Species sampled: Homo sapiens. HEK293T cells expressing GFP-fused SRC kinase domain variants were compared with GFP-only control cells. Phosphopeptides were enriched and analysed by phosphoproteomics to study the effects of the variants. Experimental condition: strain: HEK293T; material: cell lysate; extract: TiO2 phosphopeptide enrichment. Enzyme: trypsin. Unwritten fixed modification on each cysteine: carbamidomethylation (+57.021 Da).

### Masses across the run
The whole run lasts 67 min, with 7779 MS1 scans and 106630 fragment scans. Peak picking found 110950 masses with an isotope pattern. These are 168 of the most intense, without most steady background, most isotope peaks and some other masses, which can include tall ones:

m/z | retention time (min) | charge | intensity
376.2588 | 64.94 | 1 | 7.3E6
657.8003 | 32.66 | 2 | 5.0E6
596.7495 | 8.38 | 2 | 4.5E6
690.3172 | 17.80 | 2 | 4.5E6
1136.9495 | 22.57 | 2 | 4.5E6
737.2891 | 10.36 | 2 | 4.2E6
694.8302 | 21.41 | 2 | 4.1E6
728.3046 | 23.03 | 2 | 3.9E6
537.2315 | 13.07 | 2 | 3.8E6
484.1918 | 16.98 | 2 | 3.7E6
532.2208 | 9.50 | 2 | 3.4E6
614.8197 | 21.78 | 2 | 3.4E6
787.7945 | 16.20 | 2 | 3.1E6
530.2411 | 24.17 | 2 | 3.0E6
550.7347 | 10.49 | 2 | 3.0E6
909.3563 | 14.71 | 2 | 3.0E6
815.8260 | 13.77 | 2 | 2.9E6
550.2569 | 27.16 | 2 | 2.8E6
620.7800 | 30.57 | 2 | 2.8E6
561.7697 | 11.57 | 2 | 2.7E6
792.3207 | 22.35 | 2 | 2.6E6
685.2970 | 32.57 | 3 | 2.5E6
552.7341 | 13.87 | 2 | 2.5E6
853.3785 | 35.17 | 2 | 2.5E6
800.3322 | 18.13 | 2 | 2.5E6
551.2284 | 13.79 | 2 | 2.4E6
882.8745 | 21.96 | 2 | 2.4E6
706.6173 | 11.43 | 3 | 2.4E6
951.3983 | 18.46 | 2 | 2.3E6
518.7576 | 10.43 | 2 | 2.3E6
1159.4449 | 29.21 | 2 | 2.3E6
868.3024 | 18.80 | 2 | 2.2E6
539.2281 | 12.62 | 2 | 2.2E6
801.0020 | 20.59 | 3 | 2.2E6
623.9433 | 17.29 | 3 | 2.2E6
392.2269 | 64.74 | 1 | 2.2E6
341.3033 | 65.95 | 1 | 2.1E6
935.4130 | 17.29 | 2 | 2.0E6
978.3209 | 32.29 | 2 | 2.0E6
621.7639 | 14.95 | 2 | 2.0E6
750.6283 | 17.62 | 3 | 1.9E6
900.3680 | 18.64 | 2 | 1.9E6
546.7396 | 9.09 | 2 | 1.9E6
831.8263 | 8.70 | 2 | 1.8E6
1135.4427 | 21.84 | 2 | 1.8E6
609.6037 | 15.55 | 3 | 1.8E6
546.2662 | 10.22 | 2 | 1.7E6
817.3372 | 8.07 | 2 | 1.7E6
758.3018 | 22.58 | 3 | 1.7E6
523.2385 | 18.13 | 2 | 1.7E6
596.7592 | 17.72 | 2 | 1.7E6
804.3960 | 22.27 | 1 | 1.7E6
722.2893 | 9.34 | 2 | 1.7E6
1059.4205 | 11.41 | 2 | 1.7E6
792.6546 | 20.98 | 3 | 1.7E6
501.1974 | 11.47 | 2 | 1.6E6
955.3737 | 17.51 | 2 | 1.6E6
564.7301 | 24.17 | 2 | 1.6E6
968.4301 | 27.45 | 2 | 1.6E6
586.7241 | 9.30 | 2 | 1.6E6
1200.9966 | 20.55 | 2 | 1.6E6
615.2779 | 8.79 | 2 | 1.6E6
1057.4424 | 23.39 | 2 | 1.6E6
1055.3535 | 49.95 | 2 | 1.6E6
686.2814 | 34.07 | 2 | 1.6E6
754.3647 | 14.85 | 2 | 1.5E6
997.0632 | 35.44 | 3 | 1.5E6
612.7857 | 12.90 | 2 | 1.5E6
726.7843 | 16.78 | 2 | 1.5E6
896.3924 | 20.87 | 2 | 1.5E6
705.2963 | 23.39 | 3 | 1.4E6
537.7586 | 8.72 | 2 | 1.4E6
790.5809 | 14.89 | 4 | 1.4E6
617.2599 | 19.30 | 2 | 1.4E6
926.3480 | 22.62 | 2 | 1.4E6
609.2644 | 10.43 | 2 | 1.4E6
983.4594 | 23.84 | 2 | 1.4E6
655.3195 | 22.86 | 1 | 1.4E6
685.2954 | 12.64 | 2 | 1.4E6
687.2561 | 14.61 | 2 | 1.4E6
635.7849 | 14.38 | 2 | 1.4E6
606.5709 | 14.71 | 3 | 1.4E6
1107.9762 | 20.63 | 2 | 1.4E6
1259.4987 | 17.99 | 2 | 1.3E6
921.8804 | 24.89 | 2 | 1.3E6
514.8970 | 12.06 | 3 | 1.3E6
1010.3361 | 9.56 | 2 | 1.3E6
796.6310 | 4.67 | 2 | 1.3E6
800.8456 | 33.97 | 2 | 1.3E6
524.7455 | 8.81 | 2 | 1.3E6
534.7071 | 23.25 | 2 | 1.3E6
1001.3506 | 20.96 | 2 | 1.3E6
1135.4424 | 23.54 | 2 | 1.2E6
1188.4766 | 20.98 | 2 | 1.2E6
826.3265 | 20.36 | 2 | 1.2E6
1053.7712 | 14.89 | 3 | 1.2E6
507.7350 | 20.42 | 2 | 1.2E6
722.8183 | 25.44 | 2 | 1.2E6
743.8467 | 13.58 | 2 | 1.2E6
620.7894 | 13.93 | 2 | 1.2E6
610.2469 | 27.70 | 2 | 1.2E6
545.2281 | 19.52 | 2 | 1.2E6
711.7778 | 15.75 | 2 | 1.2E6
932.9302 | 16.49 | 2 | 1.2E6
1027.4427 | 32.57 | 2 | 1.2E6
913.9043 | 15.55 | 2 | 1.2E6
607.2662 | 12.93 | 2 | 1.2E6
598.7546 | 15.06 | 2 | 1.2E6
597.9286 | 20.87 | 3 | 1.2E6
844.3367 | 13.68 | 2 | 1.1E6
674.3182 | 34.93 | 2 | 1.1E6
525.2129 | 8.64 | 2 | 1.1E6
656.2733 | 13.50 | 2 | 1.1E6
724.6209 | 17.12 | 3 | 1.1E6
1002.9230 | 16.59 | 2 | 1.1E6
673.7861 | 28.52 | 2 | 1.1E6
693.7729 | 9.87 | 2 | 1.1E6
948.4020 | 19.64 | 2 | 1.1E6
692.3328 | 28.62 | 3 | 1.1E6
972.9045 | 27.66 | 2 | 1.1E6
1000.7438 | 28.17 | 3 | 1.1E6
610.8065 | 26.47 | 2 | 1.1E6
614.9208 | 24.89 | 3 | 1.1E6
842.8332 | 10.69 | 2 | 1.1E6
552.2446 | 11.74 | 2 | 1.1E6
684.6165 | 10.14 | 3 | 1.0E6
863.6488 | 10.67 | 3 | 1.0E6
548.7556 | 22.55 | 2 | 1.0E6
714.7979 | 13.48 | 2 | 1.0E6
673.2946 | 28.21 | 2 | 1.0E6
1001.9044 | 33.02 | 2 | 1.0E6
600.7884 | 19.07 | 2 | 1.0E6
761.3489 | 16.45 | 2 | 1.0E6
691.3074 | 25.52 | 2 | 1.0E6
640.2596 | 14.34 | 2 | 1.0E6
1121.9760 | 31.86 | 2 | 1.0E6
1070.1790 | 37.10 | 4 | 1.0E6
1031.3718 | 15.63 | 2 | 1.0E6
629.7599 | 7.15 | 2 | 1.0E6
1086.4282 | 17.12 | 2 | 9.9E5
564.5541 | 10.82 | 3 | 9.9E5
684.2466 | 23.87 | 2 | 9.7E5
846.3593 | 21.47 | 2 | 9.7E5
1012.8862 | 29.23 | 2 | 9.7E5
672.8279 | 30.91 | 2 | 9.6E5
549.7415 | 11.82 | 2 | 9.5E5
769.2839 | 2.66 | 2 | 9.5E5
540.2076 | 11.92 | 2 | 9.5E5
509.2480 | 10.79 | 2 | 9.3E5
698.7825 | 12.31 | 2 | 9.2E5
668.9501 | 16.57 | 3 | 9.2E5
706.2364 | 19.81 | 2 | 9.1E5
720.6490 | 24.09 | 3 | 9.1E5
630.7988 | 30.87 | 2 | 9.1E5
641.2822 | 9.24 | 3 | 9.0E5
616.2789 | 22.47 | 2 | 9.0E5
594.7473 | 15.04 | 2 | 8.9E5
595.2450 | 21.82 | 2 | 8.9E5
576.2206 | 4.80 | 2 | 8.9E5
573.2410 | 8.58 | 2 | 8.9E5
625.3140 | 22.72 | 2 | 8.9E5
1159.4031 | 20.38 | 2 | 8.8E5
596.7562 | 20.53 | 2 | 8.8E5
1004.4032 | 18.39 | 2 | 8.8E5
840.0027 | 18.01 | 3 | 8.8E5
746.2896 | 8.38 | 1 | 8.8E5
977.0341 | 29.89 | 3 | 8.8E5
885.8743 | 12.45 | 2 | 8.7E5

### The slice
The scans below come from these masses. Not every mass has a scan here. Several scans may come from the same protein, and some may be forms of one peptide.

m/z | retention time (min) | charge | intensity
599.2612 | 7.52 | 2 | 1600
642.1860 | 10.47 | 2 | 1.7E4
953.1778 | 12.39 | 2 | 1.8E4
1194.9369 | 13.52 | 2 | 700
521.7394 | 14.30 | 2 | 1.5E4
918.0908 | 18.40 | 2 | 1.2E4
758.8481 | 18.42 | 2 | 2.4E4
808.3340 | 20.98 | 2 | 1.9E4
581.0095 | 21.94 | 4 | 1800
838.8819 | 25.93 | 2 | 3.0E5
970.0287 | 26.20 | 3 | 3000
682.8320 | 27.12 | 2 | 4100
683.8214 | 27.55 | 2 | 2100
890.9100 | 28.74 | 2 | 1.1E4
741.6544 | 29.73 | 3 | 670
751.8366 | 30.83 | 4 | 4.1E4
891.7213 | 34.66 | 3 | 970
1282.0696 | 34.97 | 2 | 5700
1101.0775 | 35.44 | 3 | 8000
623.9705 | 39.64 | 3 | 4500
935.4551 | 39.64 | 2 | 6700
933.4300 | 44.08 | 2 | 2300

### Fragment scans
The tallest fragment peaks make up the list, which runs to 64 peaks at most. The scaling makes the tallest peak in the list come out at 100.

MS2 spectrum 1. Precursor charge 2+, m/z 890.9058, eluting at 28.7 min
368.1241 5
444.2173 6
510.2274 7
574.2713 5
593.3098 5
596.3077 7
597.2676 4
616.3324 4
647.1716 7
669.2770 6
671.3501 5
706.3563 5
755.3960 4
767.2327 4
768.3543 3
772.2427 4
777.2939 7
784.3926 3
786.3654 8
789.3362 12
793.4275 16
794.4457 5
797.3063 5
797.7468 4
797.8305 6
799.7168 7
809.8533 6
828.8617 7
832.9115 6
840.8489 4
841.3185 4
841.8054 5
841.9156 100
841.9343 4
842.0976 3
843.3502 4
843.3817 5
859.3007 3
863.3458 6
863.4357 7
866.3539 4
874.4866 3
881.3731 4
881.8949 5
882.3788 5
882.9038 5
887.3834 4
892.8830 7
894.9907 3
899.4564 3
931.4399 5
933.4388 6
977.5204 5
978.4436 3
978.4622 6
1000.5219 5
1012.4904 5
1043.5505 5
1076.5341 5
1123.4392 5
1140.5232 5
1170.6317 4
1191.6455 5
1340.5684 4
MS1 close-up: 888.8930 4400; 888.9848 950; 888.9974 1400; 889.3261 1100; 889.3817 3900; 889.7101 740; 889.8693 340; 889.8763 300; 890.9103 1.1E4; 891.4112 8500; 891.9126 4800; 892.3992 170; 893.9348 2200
Putative peptide: RFIGS(ph)PRT(ph)PVS(ph)PVK (confidence 0.40)
Source protein: Ribosomal protein S6 kinase beta-1 (RPS6KB1, P23443), if the peptide is right
Marked peaks: 841.9156 p-H3PO4++, 510.2274 y4, 1140.5232 y9, 706.3563 y6, 881.8949 p-H2O++, 882.3788 p-NH3++, 1340.5684 b11-H3PO4, 887.3834 y7

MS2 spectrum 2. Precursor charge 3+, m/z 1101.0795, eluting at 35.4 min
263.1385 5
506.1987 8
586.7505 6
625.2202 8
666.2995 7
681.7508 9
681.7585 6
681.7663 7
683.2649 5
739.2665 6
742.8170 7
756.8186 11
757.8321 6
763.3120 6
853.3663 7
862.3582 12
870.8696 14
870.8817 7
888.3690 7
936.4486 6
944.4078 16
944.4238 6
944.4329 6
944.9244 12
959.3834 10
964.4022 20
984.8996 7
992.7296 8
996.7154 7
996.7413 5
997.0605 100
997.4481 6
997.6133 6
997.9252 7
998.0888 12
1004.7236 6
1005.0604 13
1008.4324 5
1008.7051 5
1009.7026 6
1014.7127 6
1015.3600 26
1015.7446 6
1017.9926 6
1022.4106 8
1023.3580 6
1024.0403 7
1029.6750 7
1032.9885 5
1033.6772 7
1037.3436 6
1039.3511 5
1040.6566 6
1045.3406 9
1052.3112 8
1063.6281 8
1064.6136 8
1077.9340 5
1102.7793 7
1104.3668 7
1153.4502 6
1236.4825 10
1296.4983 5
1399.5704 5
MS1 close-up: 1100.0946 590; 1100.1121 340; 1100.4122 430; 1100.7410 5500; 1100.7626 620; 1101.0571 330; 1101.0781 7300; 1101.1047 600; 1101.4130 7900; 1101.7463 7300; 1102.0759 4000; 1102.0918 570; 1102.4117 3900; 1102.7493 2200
Putative peptide: unidentified

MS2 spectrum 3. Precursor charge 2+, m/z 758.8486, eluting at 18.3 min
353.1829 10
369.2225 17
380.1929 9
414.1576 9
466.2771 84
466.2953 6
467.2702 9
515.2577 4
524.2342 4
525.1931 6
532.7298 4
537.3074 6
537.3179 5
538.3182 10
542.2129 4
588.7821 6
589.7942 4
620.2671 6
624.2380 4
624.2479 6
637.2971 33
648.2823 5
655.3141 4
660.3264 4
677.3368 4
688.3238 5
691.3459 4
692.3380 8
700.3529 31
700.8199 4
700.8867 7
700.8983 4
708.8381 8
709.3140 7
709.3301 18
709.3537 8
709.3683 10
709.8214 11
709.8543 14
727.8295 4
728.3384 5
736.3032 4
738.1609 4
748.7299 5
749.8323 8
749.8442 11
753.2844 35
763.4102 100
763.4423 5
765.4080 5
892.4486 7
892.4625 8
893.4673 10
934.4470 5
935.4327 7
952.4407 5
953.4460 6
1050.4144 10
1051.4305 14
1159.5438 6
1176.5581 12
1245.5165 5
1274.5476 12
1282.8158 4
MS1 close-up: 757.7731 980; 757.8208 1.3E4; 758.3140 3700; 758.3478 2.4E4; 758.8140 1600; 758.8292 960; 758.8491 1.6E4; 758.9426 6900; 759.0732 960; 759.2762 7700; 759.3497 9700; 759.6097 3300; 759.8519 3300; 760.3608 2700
Putative peptide: LQS(ph)SQEPEAPPPR at M+1 (confidence 0.85)
Source protein: Melanoma-associated antigen D2 (MAGED2, Q9UNF1)
Marked peaks: 763.4102 y7, 466.2771 y4, 753.2844 b6, 369.2225 y3, 709.8543 p-H3PO4++ iso1, 1274.5476 y11, 1176.5581 y11-H3PO4, 538.3182 y5 iso1, 1050.4144 b9, 749.8323 p-NH3++, 709.3537 p-H3PO4++, 892.4486 y8, 588.7821 y11-H3PO4++, 953.4460 b9-H3PO4 iso1, 537.3179 y5, 952.4407 b9-H3PO4, 624.2380 b5, 655.3141 b6-H3PO4

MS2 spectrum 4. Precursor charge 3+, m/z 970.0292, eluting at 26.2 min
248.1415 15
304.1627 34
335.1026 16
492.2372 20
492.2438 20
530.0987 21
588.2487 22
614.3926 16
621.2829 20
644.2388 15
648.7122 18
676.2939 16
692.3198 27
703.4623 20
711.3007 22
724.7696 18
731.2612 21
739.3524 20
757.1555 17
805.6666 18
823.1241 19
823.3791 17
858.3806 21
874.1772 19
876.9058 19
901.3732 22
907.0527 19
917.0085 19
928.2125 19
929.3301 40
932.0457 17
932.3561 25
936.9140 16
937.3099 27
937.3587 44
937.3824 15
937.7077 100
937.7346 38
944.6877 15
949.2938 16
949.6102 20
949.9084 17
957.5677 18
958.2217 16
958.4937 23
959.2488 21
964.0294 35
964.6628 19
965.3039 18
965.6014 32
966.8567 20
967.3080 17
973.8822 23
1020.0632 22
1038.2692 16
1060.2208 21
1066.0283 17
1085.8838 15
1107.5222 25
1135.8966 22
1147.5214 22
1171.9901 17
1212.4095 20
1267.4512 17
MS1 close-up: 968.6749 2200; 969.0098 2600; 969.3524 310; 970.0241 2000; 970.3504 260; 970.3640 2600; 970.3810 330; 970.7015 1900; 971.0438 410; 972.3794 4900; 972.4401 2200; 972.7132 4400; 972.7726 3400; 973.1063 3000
Putative peptide: CTLPEHES(ph)PSQDIS(ph)DACEAESTER (confidence 0.45); alternatively CT(ph)LPEHES(ph)PSQDISDACEAESTER (confidence 0.20); alternatively CTLPEHES(ph)PS(ph)QDISDACEAESTER (confidence 0.10); alternatively CTLPEHESPS(ph)QDIS(ph)DACEAESTER (confidence 0.05)
The peaks do not settle the modification site.
Source protein: Leucine-rich repeat flightless-interacting protein 1 (LRRFIP1, Q32MZ4)
Marked peaks under the best match: 937.3587 p-H3PO4+++, 929.3301 y16-NH3++, 964.0294 p-H2O+++, 304.1627 y2, 692.3198 y6, 1135.8966 b19-NH3++, 731.2612 b12++, 492.2438 y4, 621.2829 y5, 1267.4512 y21++, 1085.8838 y18++

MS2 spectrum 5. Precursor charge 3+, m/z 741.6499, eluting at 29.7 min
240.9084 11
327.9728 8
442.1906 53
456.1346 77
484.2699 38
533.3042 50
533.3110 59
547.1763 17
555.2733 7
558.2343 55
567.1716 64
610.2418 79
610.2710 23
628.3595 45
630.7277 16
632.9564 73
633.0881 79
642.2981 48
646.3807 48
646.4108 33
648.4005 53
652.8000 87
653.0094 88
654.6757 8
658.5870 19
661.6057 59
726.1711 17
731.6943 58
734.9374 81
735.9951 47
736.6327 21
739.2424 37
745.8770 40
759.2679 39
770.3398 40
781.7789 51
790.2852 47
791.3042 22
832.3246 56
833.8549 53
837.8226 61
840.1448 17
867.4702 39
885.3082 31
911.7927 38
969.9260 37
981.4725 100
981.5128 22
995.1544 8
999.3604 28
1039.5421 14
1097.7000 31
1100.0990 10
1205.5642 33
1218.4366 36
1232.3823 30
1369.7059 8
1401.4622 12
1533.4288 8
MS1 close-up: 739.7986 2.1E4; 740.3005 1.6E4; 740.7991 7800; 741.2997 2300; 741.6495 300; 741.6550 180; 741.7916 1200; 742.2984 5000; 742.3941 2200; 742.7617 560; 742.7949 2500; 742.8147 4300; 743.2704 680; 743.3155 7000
Putative peptide: KS(ph)SMDGAQNQDDGYLALSSR (confidence 0.45); alternatively KSS(ph)MDGAQNQDDGYLALSSR (confidence 0.45)
The peaks do not settle the modification site.
Source protein: Neuron navigator 2 (NAV2, Q8IVL1)
Marked peaks under the best match: 533.3042 y5, 646.3807 y6, 739.2424 b7-H2O, 885.3082 b8, 999.3604 b9, 981.5128 y9

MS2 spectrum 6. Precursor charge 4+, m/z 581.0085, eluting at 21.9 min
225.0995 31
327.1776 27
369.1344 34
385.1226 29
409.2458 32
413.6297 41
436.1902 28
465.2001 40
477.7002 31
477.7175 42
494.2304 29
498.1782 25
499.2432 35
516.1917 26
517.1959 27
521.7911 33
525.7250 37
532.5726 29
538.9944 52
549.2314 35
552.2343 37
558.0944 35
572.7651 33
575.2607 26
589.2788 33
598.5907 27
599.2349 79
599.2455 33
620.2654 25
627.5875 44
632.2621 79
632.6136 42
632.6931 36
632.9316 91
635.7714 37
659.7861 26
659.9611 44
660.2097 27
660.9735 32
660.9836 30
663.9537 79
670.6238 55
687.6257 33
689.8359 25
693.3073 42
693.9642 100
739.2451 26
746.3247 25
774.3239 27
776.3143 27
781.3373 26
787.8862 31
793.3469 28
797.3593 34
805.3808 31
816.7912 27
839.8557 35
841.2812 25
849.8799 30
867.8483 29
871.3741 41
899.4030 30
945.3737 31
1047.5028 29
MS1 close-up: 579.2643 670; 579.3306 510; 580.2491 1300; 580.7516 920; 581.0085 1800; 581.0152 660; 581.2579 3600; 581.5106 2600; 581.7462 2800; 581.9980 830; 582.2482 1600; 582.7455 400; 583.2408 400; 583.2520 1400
Putative peptide: IWQGEDTCICVGVGFS(ph)EKR (confidence 0.50); alternatively IWQGEDT(ph)CICVGVGFSEKR (confidence 0.10)
The peaks do not settle the modification site.
Source protein: Isoform 2 of Cingulin (CGN, Q9P2M7-2), if the peptide is right
Marked peaks under the best match: 599.2455 y4, 805.3808 y14-H3PO4++, 746.3247 y5

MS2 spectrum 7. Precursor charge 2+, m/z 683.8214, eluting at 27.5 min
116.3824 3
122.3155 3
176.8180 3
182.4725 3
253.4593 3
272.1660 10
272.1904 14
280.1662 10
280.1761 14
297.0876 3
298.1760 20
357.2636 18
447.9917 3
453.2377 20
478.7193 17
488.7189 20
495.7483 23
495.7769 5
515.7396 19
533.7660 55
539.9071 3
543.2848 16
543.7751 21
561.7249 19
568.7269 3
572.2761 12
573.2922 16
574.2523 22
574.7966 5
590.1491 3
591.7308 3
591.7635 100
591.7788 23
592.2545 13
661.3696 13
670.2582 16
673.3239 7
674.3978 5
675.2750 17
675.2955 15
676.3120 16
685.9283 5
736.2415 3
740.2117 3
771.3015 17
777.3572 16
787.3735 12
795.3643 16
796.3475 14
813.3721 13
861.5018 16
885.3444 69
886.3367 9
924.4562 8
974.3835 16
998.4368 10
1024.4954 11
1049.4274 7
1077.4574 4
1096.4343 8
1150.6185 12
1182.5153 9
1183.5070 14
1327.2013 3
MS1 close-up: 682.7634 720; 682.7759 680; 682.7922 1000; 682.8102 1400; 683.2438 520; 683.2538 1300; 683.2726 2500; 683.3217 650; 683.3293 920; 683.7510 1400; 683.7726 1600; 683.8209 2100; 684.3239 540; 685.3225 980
Putative peptide: ALPSLNTGSSS(ph)PR (confidence 0.65); alternatively ALPSLNTGSS(ph)SPR (confidence 0.15); alternatively ALPSLNTGS(ph)SSPR (confidence 0.10)
The peaks do not settle the modification site.
Source protein: TRAF-type zinc finger domain-containing protein 1 (TRAFD1, O14545)
Marked peaks under the best match: 591.7635 y11++, 885.3444 y8, 298.1760 int(LPS), 771.3015 y7, 670.2582 y6, 572.2761 y6-H3PO4, 787.3735 y8-H3PO4, 280.1662 int(LPS-H2O), 998.4368 y9, 1182.5153 y11, 673.3239 y7-H3PO4, 1077.4574 b11-H2O

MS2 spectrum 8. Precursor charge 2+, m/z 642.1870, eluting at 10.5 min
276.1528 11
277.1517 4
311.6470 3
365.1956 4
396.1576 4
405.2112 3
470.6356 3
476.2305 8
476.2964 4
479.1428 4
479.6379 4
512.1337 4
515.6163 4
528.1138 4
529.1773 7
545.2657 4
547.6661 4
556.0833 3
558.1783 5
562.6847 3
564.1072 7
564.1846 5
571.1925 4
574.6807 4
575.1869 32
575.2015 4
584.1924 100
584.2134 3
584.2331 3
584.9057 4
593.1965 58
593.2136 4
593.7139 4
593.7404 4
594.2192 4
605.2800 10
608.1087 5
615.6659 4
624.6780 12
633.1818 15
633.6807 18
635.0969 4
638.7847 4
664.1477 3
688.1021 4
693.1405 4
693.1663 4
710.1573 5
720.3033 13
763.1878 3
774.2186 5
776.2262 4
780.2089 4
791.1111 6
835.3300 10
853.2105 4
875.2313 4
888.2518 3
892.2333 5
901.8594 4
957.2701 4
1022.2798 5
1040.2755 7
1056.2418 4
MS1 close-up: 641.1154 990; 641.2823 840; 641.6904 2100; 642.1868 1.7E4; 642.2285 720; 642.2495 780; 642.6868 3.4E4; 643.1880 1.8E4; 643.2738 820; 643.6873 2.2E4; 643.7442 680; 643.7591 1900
Putative peptide: unassigned

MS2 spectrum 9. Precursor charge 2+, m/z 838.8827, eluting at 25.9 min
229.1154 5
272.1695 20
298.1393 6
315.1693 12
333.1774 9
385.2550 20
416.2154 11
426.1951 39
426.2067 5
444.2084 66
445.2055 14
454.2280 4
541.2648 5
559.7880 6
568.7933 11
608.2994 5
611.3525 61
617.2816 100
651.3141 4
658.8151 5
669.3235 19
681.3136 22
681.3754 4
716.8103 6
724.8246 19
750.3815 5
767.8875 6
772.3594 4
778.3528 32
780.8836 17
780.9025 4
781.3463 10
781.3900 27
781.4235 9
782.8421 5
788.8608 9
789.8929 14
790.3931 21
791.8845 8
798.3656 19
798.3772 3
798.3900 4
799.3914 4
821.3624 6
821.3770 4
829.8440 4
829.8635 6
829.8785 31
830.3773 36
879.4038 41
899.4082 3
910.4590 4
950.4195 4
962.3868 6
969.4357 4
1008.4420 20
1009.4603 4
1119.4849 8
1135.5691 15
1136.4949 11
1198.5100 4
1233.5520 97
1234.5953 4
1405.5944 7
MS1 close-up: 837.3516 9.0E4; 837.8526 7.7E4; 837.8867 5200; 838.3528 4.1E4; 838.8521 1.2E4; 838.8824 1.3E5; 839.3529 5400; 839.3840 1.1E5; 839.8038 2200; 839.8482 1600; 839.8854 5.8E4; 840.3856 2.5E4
Putative peptide: LDSQPQETS(ph)PELPR (confidence 0.99)
Source protein: TRAF-type zinc finger domain-containing protein 1 (TRAFD1, O14545)
Marked peaks: 617.2816 y10++, 1233.5520 y10, 444.2084 b4, 611.3525 y5, 879.4038 y7, 426.1951 b4-H2O, 830.3773 p-NH3++, 778.3528 y6, 829.8785 p-H2O++, 681.3136 y11++, 790.3931 p-H3PO4++ iso1, 385.2550 y3, 272.1695 y2, 1008.4420 y8, 669.3235 b6, 798.3656 b7, 724.8246 y12++, 1135.5691 y10-H3PO4, 789.8929 p-H3PO4++, 1136.4949 y9, 416.2154 a4, 781.3463 b7-NH3, 781.4235 y7-H3PO4, 1119.4849 y9-NH3, 1405.5944 b12, 298.1393 b3-H2O, 541.2648 b5, 229.1154 b2, 651.3141 b6-H2O, 910.4590 y8-H3PO4, 899.4082 b8

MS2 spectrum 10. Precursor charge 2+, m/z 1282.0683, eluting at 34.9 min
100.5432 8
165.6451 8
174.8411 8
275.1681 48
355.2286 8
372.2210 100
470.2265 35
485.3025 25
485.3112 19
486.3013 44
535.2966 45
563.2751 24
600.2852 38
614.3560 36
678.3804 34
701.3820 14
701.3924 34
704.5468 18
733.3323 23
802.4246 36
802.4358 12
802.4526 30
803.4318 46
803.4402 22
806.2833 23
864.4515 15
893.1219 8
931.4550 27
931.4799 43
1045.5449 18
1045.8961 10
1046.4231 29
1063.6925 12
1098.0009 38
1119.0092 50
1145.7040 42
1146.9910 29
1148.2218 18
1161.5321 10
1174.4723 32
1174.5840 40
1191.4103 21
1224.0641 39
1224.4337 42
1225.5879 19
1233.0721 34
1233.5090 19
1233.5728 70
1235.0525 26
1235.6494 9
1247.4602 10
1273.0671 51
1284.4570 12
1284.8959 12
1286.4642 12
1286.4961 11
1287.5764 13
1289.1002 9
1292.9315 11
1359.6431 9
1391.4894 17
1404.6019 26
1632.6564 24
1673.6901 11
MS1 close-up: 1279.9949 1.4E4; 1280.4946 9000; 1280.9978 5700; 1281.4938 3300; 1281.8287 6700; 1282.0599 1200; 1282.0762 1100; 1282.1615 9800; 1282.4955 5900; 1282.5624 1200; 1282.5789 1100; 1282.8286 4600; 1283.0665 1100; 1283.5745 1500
Putative peptide: TAVQY(ph)IESSDSEEIETSELPQK (confidence 0.65); alternatively TAVQYIES(ph)SDSEEIETSELPQK (confidence 0.10); alternatively TAVQYIESS(ph)DSEEIETSELPQK (confidence 0.05); alternatively TAVQYIESSDS(ph)EEIETSELPQK (confidence 0.05)
The peaks do not settle the modification site.
Source protein: Helicase-like transcription factor (HLTF, Q14527)
Marked peaks under the best match: 372.2210 y3, 1233.5728 p-H3PO4++ iso1, 1273.0671 p-H2O++, 275.1681 y2, 931.4799 y8, 614.3560 y5, 1233.0721 p-H3PO4++, 1174.4723 b10, 1632.6564 b14, 485.3112 y4, 701.3820 y6, 802.4358 y7

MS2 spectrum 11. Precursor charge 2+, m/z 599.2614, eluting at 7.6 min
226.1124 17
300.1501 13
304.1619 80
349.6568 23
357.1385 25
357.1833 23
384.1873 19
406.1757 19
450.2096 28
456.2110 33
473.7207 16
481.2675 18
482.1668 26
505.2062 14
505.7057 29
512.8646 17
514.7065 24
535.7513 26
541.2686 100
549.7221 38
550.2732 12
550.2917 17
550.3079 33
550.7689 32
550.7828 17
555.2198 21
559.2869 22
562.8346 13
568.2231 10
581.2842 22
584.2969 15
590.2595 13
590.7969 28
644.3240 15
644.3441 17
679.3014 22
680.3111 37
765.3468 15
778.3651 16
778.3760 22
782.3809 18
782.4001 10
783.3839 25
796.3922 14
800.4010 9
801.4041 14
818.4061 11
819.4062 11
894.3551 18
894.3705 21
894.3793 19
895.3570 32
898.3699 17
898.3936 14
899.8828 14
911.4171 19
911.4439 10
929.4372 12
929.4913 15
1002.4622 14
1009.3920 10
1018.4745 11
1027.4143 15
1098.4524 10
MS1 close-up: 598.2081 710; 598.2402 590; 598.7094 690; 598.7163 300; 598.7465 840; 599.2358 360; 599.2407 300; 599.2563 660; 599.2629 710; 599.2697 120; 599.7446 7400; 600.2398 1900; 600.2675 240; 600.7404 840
Putative peptide: VAESS(ph)PKDER (confidence 0.98)
Source protein: Serine/threonine-protein kinase WNK3 (WNK3, Q9BYP7)
Marked peaks: 304.1619 y2, 549.7221 y9++, 456.2110 b5-H3PO4, 357.1833 y6-H3PO4++, 406.1757 y6++, 894.3551 b8, 644.3441 y5, 898.3699 y7, 1027.4143 y8, 505.2062 y8-H2O++, 796.3922 b8-H3PO4, 300.1501 b3, 590.2595 p-H2O++, 550.2732 p-H3PO4++, 929.4372 y8-H3PO4, 1098.4524 y9, 1009.3920 y8-H2O, 800.4010 y7-H3PO4

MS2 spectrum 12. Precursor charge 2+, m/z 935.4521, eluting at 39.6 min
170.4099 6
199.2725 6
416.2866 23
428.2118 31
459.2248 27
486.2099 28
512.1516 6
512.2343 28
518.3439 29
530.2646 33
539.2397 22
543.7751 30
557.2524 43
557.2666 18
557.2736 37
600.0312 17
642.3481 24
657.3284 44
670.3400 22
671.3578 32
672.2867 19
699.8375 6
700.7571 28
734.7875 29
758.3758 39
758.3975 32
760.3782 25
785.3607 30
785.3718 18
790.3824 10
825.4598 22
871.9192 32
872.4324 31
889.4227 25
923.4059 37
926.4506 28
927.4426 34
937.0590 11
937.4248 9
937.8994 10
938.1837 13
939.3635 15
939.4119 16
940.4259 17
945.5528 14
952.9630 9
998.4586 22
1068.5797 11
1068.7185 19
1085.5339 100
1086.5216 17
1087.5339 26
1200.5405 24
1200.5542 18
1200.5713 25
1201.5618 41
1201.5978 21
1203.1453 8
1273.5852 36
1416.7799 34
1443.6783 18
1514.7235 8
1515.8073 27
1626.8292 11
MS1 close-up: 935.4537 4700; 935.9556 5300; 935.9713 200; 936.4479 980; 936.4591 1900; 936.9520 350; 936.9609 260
Putative peptide: GAVEAELDPVEY(ph)TLRK (confidence 0.90)
Source protein: Ribonuclease P protein subunit p20 (POP7, O75817)
Marked peaks: 1085.5339 y8, 657.3284 y10++, 557.2524 b6, 428.2118 b5, 926.4506 p-H2O++, 760.3782 y5, 889.4227 y6, 1200.5713 y9, 642.3481 a7, 670.3400 b7, 539.2397 b6-H2O, 785.3718 b8

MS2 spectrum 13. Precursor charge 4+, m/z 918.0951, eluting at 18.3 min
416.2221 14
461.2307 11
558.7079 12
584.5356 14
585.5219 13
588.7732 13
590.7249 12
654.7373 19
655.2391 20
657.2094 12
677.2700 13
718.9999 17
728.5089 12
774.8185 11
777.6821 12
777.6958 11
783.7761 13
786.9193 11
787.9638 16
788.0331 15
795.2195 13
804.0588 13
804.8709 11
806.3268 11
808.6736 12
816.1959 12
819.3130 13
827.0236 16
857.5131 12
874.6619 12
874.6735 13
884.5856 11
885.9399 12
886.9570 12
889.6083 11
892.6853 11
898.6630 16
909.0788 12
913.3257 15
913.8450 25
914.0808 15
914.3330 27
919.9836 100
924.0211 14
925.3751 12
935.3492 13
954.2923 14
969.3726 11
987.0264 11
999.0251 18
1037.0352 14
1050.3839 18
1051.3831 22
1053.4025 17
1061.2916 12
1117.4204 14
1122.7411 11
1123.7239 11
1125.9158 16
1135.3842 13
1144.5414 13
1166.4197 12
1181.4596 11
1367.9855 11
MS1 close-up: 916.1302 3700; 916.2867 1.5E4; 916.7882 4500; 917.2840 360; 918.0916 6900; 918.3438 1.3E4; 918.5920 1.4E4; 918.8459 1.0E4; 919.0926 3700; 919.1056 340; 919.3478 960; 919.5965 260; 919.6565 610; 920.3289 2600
Putative peptide: MHNLHGTKPPPS(ph)EGS(ph)DEEEEEEDEEDEEER (confidence 0.30); alternatively MHNLHGT(ph)KPPPS(ph)EGSDEEEEEEDEEDEEER (confidence 0.15); alternatively MHNLHGT(ph)KPPPSEGS(ph)DEEEEEEDEEDEEER (confidence 0.15)
The peaks do not settle the modification site.
Source protein: Glutamate-rich WD repeat-containing protein 1 (GRWD1, Q9BQ67), if the peptide is right
Marked peaks under the best match: 914.3330 b16-H2O++, 913.8450 p-NH3++++, 1051.3831 y8 iso1, 655.2391 y10++ iso1, 654.7373 y10++, 1050.3839 y8, 787.9638 b20+++, 935.3492 y7, 783.7761 y12++, 677.2700 y5, 1122.7411 b28+++, 806.3268 y6, 1181.4596 b20++, 1367.9855 b23++

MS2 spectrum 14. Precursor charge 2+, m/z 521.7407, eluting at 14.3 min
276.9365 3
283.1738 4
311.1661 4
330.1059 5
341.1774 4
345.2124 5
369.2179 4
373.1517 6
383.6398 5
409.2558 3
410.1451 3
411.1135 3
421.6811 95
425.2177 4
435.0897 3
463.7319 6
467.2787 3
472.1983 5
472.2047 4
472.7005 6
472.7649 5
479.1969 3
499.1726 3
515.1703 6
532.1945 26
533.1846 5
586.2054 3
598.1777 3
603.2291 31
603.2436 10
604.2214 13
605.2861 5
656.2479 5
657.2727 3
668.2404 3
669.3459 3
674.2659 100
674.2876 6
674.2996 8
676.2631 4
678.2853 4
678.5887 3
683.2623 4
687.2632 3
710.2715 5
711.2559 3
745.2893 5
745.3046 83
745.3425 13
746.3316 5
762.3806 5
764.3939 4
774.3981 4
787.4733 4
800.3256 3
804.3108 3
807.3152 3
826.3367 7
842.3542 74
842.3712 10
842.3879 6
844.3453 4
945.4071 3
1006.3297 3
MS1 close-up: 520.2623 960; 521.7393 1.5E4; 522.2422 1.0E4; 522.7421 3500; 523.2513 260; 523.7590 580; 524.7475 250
Putative peptide: VTPAAANY(ph)R (confidence 0.99)
Source protein: TRAF-type zinc finger domain-containing protein 1 (TRAFD1, O14545)
Marked peaks: 674.2659 y5, 421.6811 y7++, 745.3046 y6, 842.3542 y7, 603.2291 y4, 532.1945 y3, 373.1517 y6++, 515.1703 y3-NH3, 472.2047 y8++, 369.2179 b4, 425.2177 int(PAAAN), 668.2404 int(PAAANY(ph)), 586.2054 y4-NH3

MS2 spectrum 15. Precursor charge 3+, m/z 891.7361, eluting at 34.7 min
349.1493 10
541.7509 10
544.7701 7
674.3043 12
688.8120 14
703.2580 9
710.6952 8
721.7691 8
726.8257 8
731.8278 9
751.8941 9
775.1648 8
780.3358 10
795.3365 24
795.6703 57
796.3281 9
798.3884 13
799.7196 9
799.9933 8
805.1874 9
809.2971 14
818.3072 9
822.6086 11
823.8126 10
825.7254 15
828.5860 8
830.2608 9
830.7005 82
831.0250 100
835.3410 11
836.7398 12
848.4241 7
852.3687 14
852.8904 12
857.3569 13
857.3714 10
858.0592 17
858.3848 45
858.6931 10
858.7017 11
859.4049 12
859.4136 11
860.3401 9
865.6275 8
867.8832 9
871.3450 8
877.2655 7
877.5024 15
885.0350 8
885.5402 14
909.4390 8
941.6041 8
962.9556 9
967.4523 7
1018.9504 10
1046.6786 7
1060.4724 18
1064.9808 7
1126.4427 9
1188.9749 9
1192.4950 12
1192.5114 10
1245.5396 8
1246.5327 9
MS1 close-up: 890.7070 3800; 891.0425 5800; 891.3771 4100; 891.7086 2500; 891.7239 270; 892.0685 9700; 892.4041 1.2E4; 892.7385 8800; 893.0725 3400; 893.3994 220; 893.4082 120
Putative peptide: unidentified

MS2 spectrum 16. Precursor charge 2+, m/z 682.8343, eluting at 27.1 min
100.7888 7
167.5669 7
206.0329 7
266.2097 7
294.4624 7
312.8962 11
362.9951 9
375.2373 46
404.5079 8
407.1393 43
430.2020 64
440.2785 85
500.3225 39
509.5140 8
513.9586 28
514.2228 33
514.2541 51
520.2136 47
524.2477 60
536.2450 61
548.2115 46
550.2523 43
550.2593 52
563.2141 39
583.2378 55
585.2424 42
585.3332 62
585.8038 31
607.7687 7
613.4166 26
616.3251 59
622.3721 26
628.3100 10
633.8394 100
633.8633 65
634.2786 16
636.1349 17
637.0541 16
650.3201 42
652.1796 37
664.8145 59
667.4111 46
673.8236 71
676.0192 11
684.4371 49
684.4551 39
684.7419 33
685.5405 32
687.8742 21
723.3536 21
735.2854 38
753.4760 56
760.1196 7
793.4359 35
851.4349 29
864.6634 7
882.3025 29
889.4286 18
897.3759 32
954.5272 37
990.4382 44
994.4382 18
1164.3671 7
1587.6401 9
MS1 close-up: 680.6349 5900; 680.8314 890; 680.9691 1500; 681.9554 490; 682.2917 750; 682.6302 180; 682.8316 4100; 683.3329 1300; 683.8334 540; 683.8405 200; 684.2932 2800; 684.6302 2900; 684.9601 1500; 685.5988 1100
Putative peptide: SPQSNS(ph)PVLLSR (confidence 0.90)
Source protein: Abasic site processing protein HMCES (HMCES, Q96FZ2)
Marked peaks: 633.8394 p-H3PO4++, 673.8236 p-H2O++, 684.4371 y6, 375.2373 y3, 667.4111 y6-NH3, 954.5272 y9-H3PO4, 514.2228 b5, 851.4349 y7

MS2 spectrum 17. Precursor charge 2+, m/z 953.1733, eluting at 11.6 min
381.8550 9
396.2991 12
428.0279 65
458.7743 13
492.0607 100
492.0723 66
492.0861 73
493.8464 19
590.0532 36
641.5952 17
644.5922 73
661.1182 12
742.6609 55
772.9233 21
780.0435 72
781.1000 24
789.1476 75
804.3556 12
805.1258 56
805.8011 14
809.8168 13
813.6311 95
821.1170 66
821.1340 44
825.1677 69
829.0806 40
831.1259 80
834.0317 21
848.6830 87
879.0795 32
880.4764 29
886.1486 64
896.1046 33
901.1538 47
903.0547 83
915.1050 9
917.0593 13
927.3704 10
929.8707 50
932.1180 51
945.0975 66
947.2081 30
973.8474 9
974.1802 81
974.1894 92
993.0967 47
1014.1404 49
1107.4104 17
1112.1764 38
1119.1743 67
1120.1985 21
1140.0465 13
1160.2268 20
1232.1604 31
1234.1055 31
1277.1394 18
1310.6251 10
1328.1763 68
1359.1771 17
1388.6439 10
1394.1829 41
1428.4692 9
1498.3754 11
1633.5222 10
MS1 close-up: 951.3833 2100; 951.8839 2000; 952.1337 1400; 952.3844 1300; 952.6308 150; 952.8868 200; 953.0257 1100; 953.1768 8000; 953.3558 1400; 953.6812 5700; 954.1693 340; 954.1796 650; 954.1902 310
Putative peptide: not identified

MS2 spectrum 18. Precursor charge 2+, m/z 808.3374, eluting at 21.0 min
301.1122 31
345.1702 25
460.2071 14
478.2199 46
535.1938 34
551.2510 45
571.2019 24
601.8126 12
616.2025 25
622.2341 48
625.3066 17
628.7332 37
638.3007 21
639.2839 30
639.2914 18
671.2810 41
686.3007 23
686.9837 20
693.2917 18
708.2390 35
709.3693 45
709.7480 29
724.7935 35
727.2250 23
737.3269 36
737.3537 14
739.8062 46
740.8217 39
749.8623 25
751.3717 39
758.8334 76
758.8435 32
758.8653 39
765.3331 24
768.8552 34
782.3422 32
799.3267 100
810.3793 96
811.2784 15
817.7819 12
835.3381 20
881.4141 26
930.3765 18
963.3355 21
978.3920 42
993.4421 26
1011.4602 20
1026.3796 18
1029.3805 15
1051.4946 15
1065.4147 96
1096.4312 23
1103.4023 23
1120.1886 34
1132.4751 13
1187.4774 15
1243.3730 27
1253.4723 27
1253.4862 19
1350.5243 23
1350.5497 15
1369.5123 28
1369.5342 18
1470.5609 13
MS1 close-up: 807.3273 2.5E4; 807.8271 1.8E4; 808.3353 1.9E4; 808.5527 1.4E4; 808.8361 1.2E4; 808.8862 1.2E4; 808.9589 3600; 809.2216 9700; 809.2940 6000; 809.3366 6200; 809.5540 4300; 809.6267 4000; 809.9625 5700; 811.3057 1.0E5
Putative peptide: HQGDLSSGY(ph)LDDTK (confidence 0.99)
Source protein: TRAF-type zinc finger domain-containing protein 1 (TRAFD1, O14545)
Marked peaks: 799.3267 p-H2O++, 1065.4147 y9, 478.2199 y4, 739.8062 y13++, 551.2510 b5, 978.3920 y8, 782.3422 b8, 301.1122 int(QGD), 345.1702 y3-H2O, 1350.5243 b12-H2O, 638.3007 b6, 1253.4862 b11, 1350.5497 y12, 460.2071 y4-H2O

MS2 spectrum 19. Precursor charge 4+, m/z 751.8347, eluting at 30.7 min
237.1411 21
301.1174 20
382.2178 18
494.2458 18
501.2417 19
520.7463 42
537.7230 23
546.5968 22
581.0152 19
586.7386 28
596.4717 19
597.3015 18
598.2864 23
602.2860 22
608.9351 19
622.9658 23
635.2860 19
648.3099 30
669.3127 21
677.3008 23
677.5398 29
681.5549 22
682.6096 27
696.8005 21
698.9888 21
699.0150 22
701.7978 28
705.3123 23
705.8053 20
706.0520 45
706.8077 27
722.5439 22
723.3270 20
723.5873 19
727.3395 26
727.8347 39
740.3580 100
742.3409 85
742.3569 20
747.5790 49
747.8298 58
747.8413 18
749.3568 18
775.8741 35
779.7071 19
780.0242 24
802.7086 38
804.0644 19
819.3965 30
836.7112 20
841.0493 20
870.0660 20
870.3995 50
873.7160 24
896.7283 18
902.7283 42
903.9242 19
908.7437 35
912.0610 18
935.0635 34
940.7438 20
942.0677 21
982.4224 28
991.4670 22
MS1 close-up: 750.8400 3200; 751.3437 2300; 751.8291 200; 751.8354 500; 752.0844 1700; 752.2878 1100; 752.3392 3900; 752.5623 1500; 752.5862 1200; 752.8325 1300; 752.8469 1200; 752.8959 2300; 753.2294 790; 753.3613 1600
Putative peptide: ALDSNS(ph)LENDDLSAPGREPGHFNPESR (confidence 0.45); alternatively ALDS(ph)NSLENDDLSAPGREPGHFNPESR (confidence 0.45)
The peaks do not settle the modification site.
Source protein: Leucine-rich repeat flightless-interacting protein 1 (LRRFIP1, Q32MZ4)
Marked peaks under the best match: 740.3580 y13++, 747.8298 p-NH3++++ iso1, 747.5790 p-NH3++++, 706.0520 y25++++ iso1, 520.7463 y9++, 775.8741 y14++, 819.3965 y15++, 727.3395 p-H3PO4++++, 546.5968 y15+++, 602.2860 y5, 698.9888 y19+++, 705.8053 y25++++, 940.7438 y25+++, 779.7071 y21+++, 382.2178 int(APGR), 749.3568 y6

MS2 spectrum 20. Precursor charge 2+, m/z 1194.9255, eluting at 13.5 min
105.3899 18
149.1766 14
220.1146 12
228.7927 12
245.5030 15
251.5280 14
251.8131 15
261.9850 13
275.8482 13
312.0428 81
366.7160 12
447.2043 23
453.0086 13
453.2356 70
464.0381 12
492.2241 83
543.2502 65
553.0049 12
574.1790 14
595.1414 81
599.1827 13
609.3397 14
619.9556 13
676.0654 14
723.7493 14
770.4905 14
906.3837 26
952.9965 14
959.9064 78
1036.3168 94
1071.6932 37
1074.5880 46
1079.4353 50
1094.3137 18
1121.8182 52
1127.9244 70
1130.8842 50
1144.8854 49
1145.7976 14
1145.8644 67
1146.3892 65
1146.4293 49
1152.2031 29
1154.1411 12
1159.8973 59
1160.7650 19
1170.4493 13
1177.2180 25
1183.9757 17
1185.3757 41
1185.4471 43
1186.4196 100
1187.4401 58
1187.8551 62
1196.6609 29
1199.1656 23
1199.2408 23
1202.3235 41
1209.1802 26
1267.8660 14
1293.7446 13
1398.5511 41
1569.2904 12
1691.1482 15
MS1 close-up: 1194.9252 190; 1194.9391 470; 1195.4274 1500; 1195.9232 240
Putative peptide: no reliable match

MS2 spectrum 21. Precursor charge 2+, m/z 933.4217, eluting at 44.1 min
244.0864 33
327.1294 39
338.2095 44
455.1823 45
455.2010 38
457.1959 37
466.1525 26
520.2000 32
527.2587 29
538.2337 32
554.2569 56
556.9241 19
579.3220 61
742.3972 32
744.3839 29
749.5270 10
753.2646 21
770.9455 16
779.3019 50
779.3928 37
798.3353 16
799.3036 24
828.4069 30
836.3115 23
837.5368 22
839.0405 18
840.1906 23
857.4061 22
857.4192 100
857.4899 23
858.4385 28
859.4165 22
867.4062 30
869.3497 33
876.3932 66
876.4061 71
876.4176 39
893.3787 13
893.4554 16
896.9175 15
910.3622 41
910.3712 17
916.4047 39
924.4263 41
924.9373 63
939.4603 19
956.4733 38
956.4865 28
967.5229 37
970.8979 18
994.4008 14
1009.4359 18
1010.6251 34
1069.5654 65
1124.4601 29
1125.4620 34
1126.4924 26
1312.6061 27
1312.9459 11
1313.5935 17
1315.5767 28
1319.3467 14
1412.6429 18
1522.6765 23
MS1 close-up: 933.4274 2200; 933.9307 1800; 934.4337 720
Putative peptide: NPDQVY(ph)LVDYGLAYR (confidence 0.90)
Source protein: Serine/threonine-protein kinase VRK1 (VRK1, Q99986)
Marked peaks: 857.4192 y7, 876.4061 y14++, 1069.5654 y9, 579.3220 y5, 554.2569 b5, 455.1823 b4, 924.4263 p-H2O++, 327.1294 b3, 1125.4620 b9 iso1, 742.3972 y6, 867.4062 y14-H2O++, 1124.4601 b9, 956.4865 y8, 1312.6061 y10, 1522.6765 y12-NH3, 939.4603 y8-NH3, 1009.4359 b8, 910.3712 b7

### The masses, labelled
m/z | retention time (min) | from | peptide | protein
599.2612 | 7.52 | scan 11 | VAESS(ph)PKDER | WNK3
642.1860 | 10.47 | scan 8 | unassigned | -
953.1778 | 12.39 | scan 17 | unassigned | -
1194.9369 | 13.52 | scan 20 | unassigned | -
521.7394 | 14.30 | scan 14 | VTPAAANY(ph)R | TRAFD1
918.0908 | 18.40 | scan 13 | MHNLHGTKPPPS(ph)EGS(ph)DEEEEEEDEEDEEER (only a guess) | GRWD1, if the peptide is right
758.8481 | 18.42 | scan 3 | LQS(ph)SQEPEAPPPR at M+1 | MAGED2
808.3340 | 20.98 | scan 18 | HQGDLSSGY(ph)LDDTK | TRAFD1
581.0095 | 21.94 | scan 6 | IWQGEDTCICVGVGFS(ph)EKR (uncertain) | CGN, if the peptide is right
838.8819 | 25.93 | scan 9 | LDSQPQETS(ph)PELPR | TRAFD1
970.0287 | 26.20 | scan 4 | CTLPEHES(ph)PSQDIS(ph)DACEAESTER (site uncertain) | LRRFIP1
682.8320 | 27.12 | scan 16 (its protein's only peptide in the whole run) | SPQSNS(ph)PVLLSR | HMCES (rests on one peptide)
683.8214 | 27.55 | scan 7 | ALPSLNTGSSS(ph)PR (site uncertain) | TRAFD1
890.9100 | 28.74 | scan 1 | RFIGS(ph)PRT(ph)PVS(ph)PVK (only a guess) | RPS6KB1, if the peptide is right
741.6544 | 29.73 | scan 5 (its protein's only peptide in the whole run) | KS(ph)SMDGAQNQDDGYLALSSR (site uncertain) | NAV2 (rests on one peptide)
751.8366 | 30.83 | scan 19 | ALDSNS(ph)LENDDLSAPGREPGHFNPESR (site uncertain) | LRRFIP1
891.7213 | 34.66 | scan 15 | unassigned | -
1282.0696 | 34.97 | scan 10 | TAVQY(ph)IESSDSEEIETSELPQK (site uncertain) | HLTF
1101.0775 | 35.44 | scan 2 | unassigned | -
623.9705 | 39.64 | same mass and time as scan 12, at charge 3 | GAVEAELDPVEY(ph)TLRK | POP7
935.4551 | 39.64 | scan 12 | GAVEAELDPVEY(ph)TLRK | POP7
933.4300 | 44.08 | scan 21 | NPDQVY(ph)LVDYGLAYR | VRK1

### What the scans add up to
- Scans 4 and 19: 2 peptides of Leucine-rich repeat flightless-interacting protein 1 (LRRFIP1, Q32MZ4). These scans cover residues 726-749 and 763-789 of its 808 residues.
- Scans 7, 9, 14 and 18: 4 peptides of TRAF-type zinc finger domain-containing protein 1 (TRAFD1, O14545). These scans cover residues 317-329, 407-420, 425-438 and 551-559 of its 582 residues.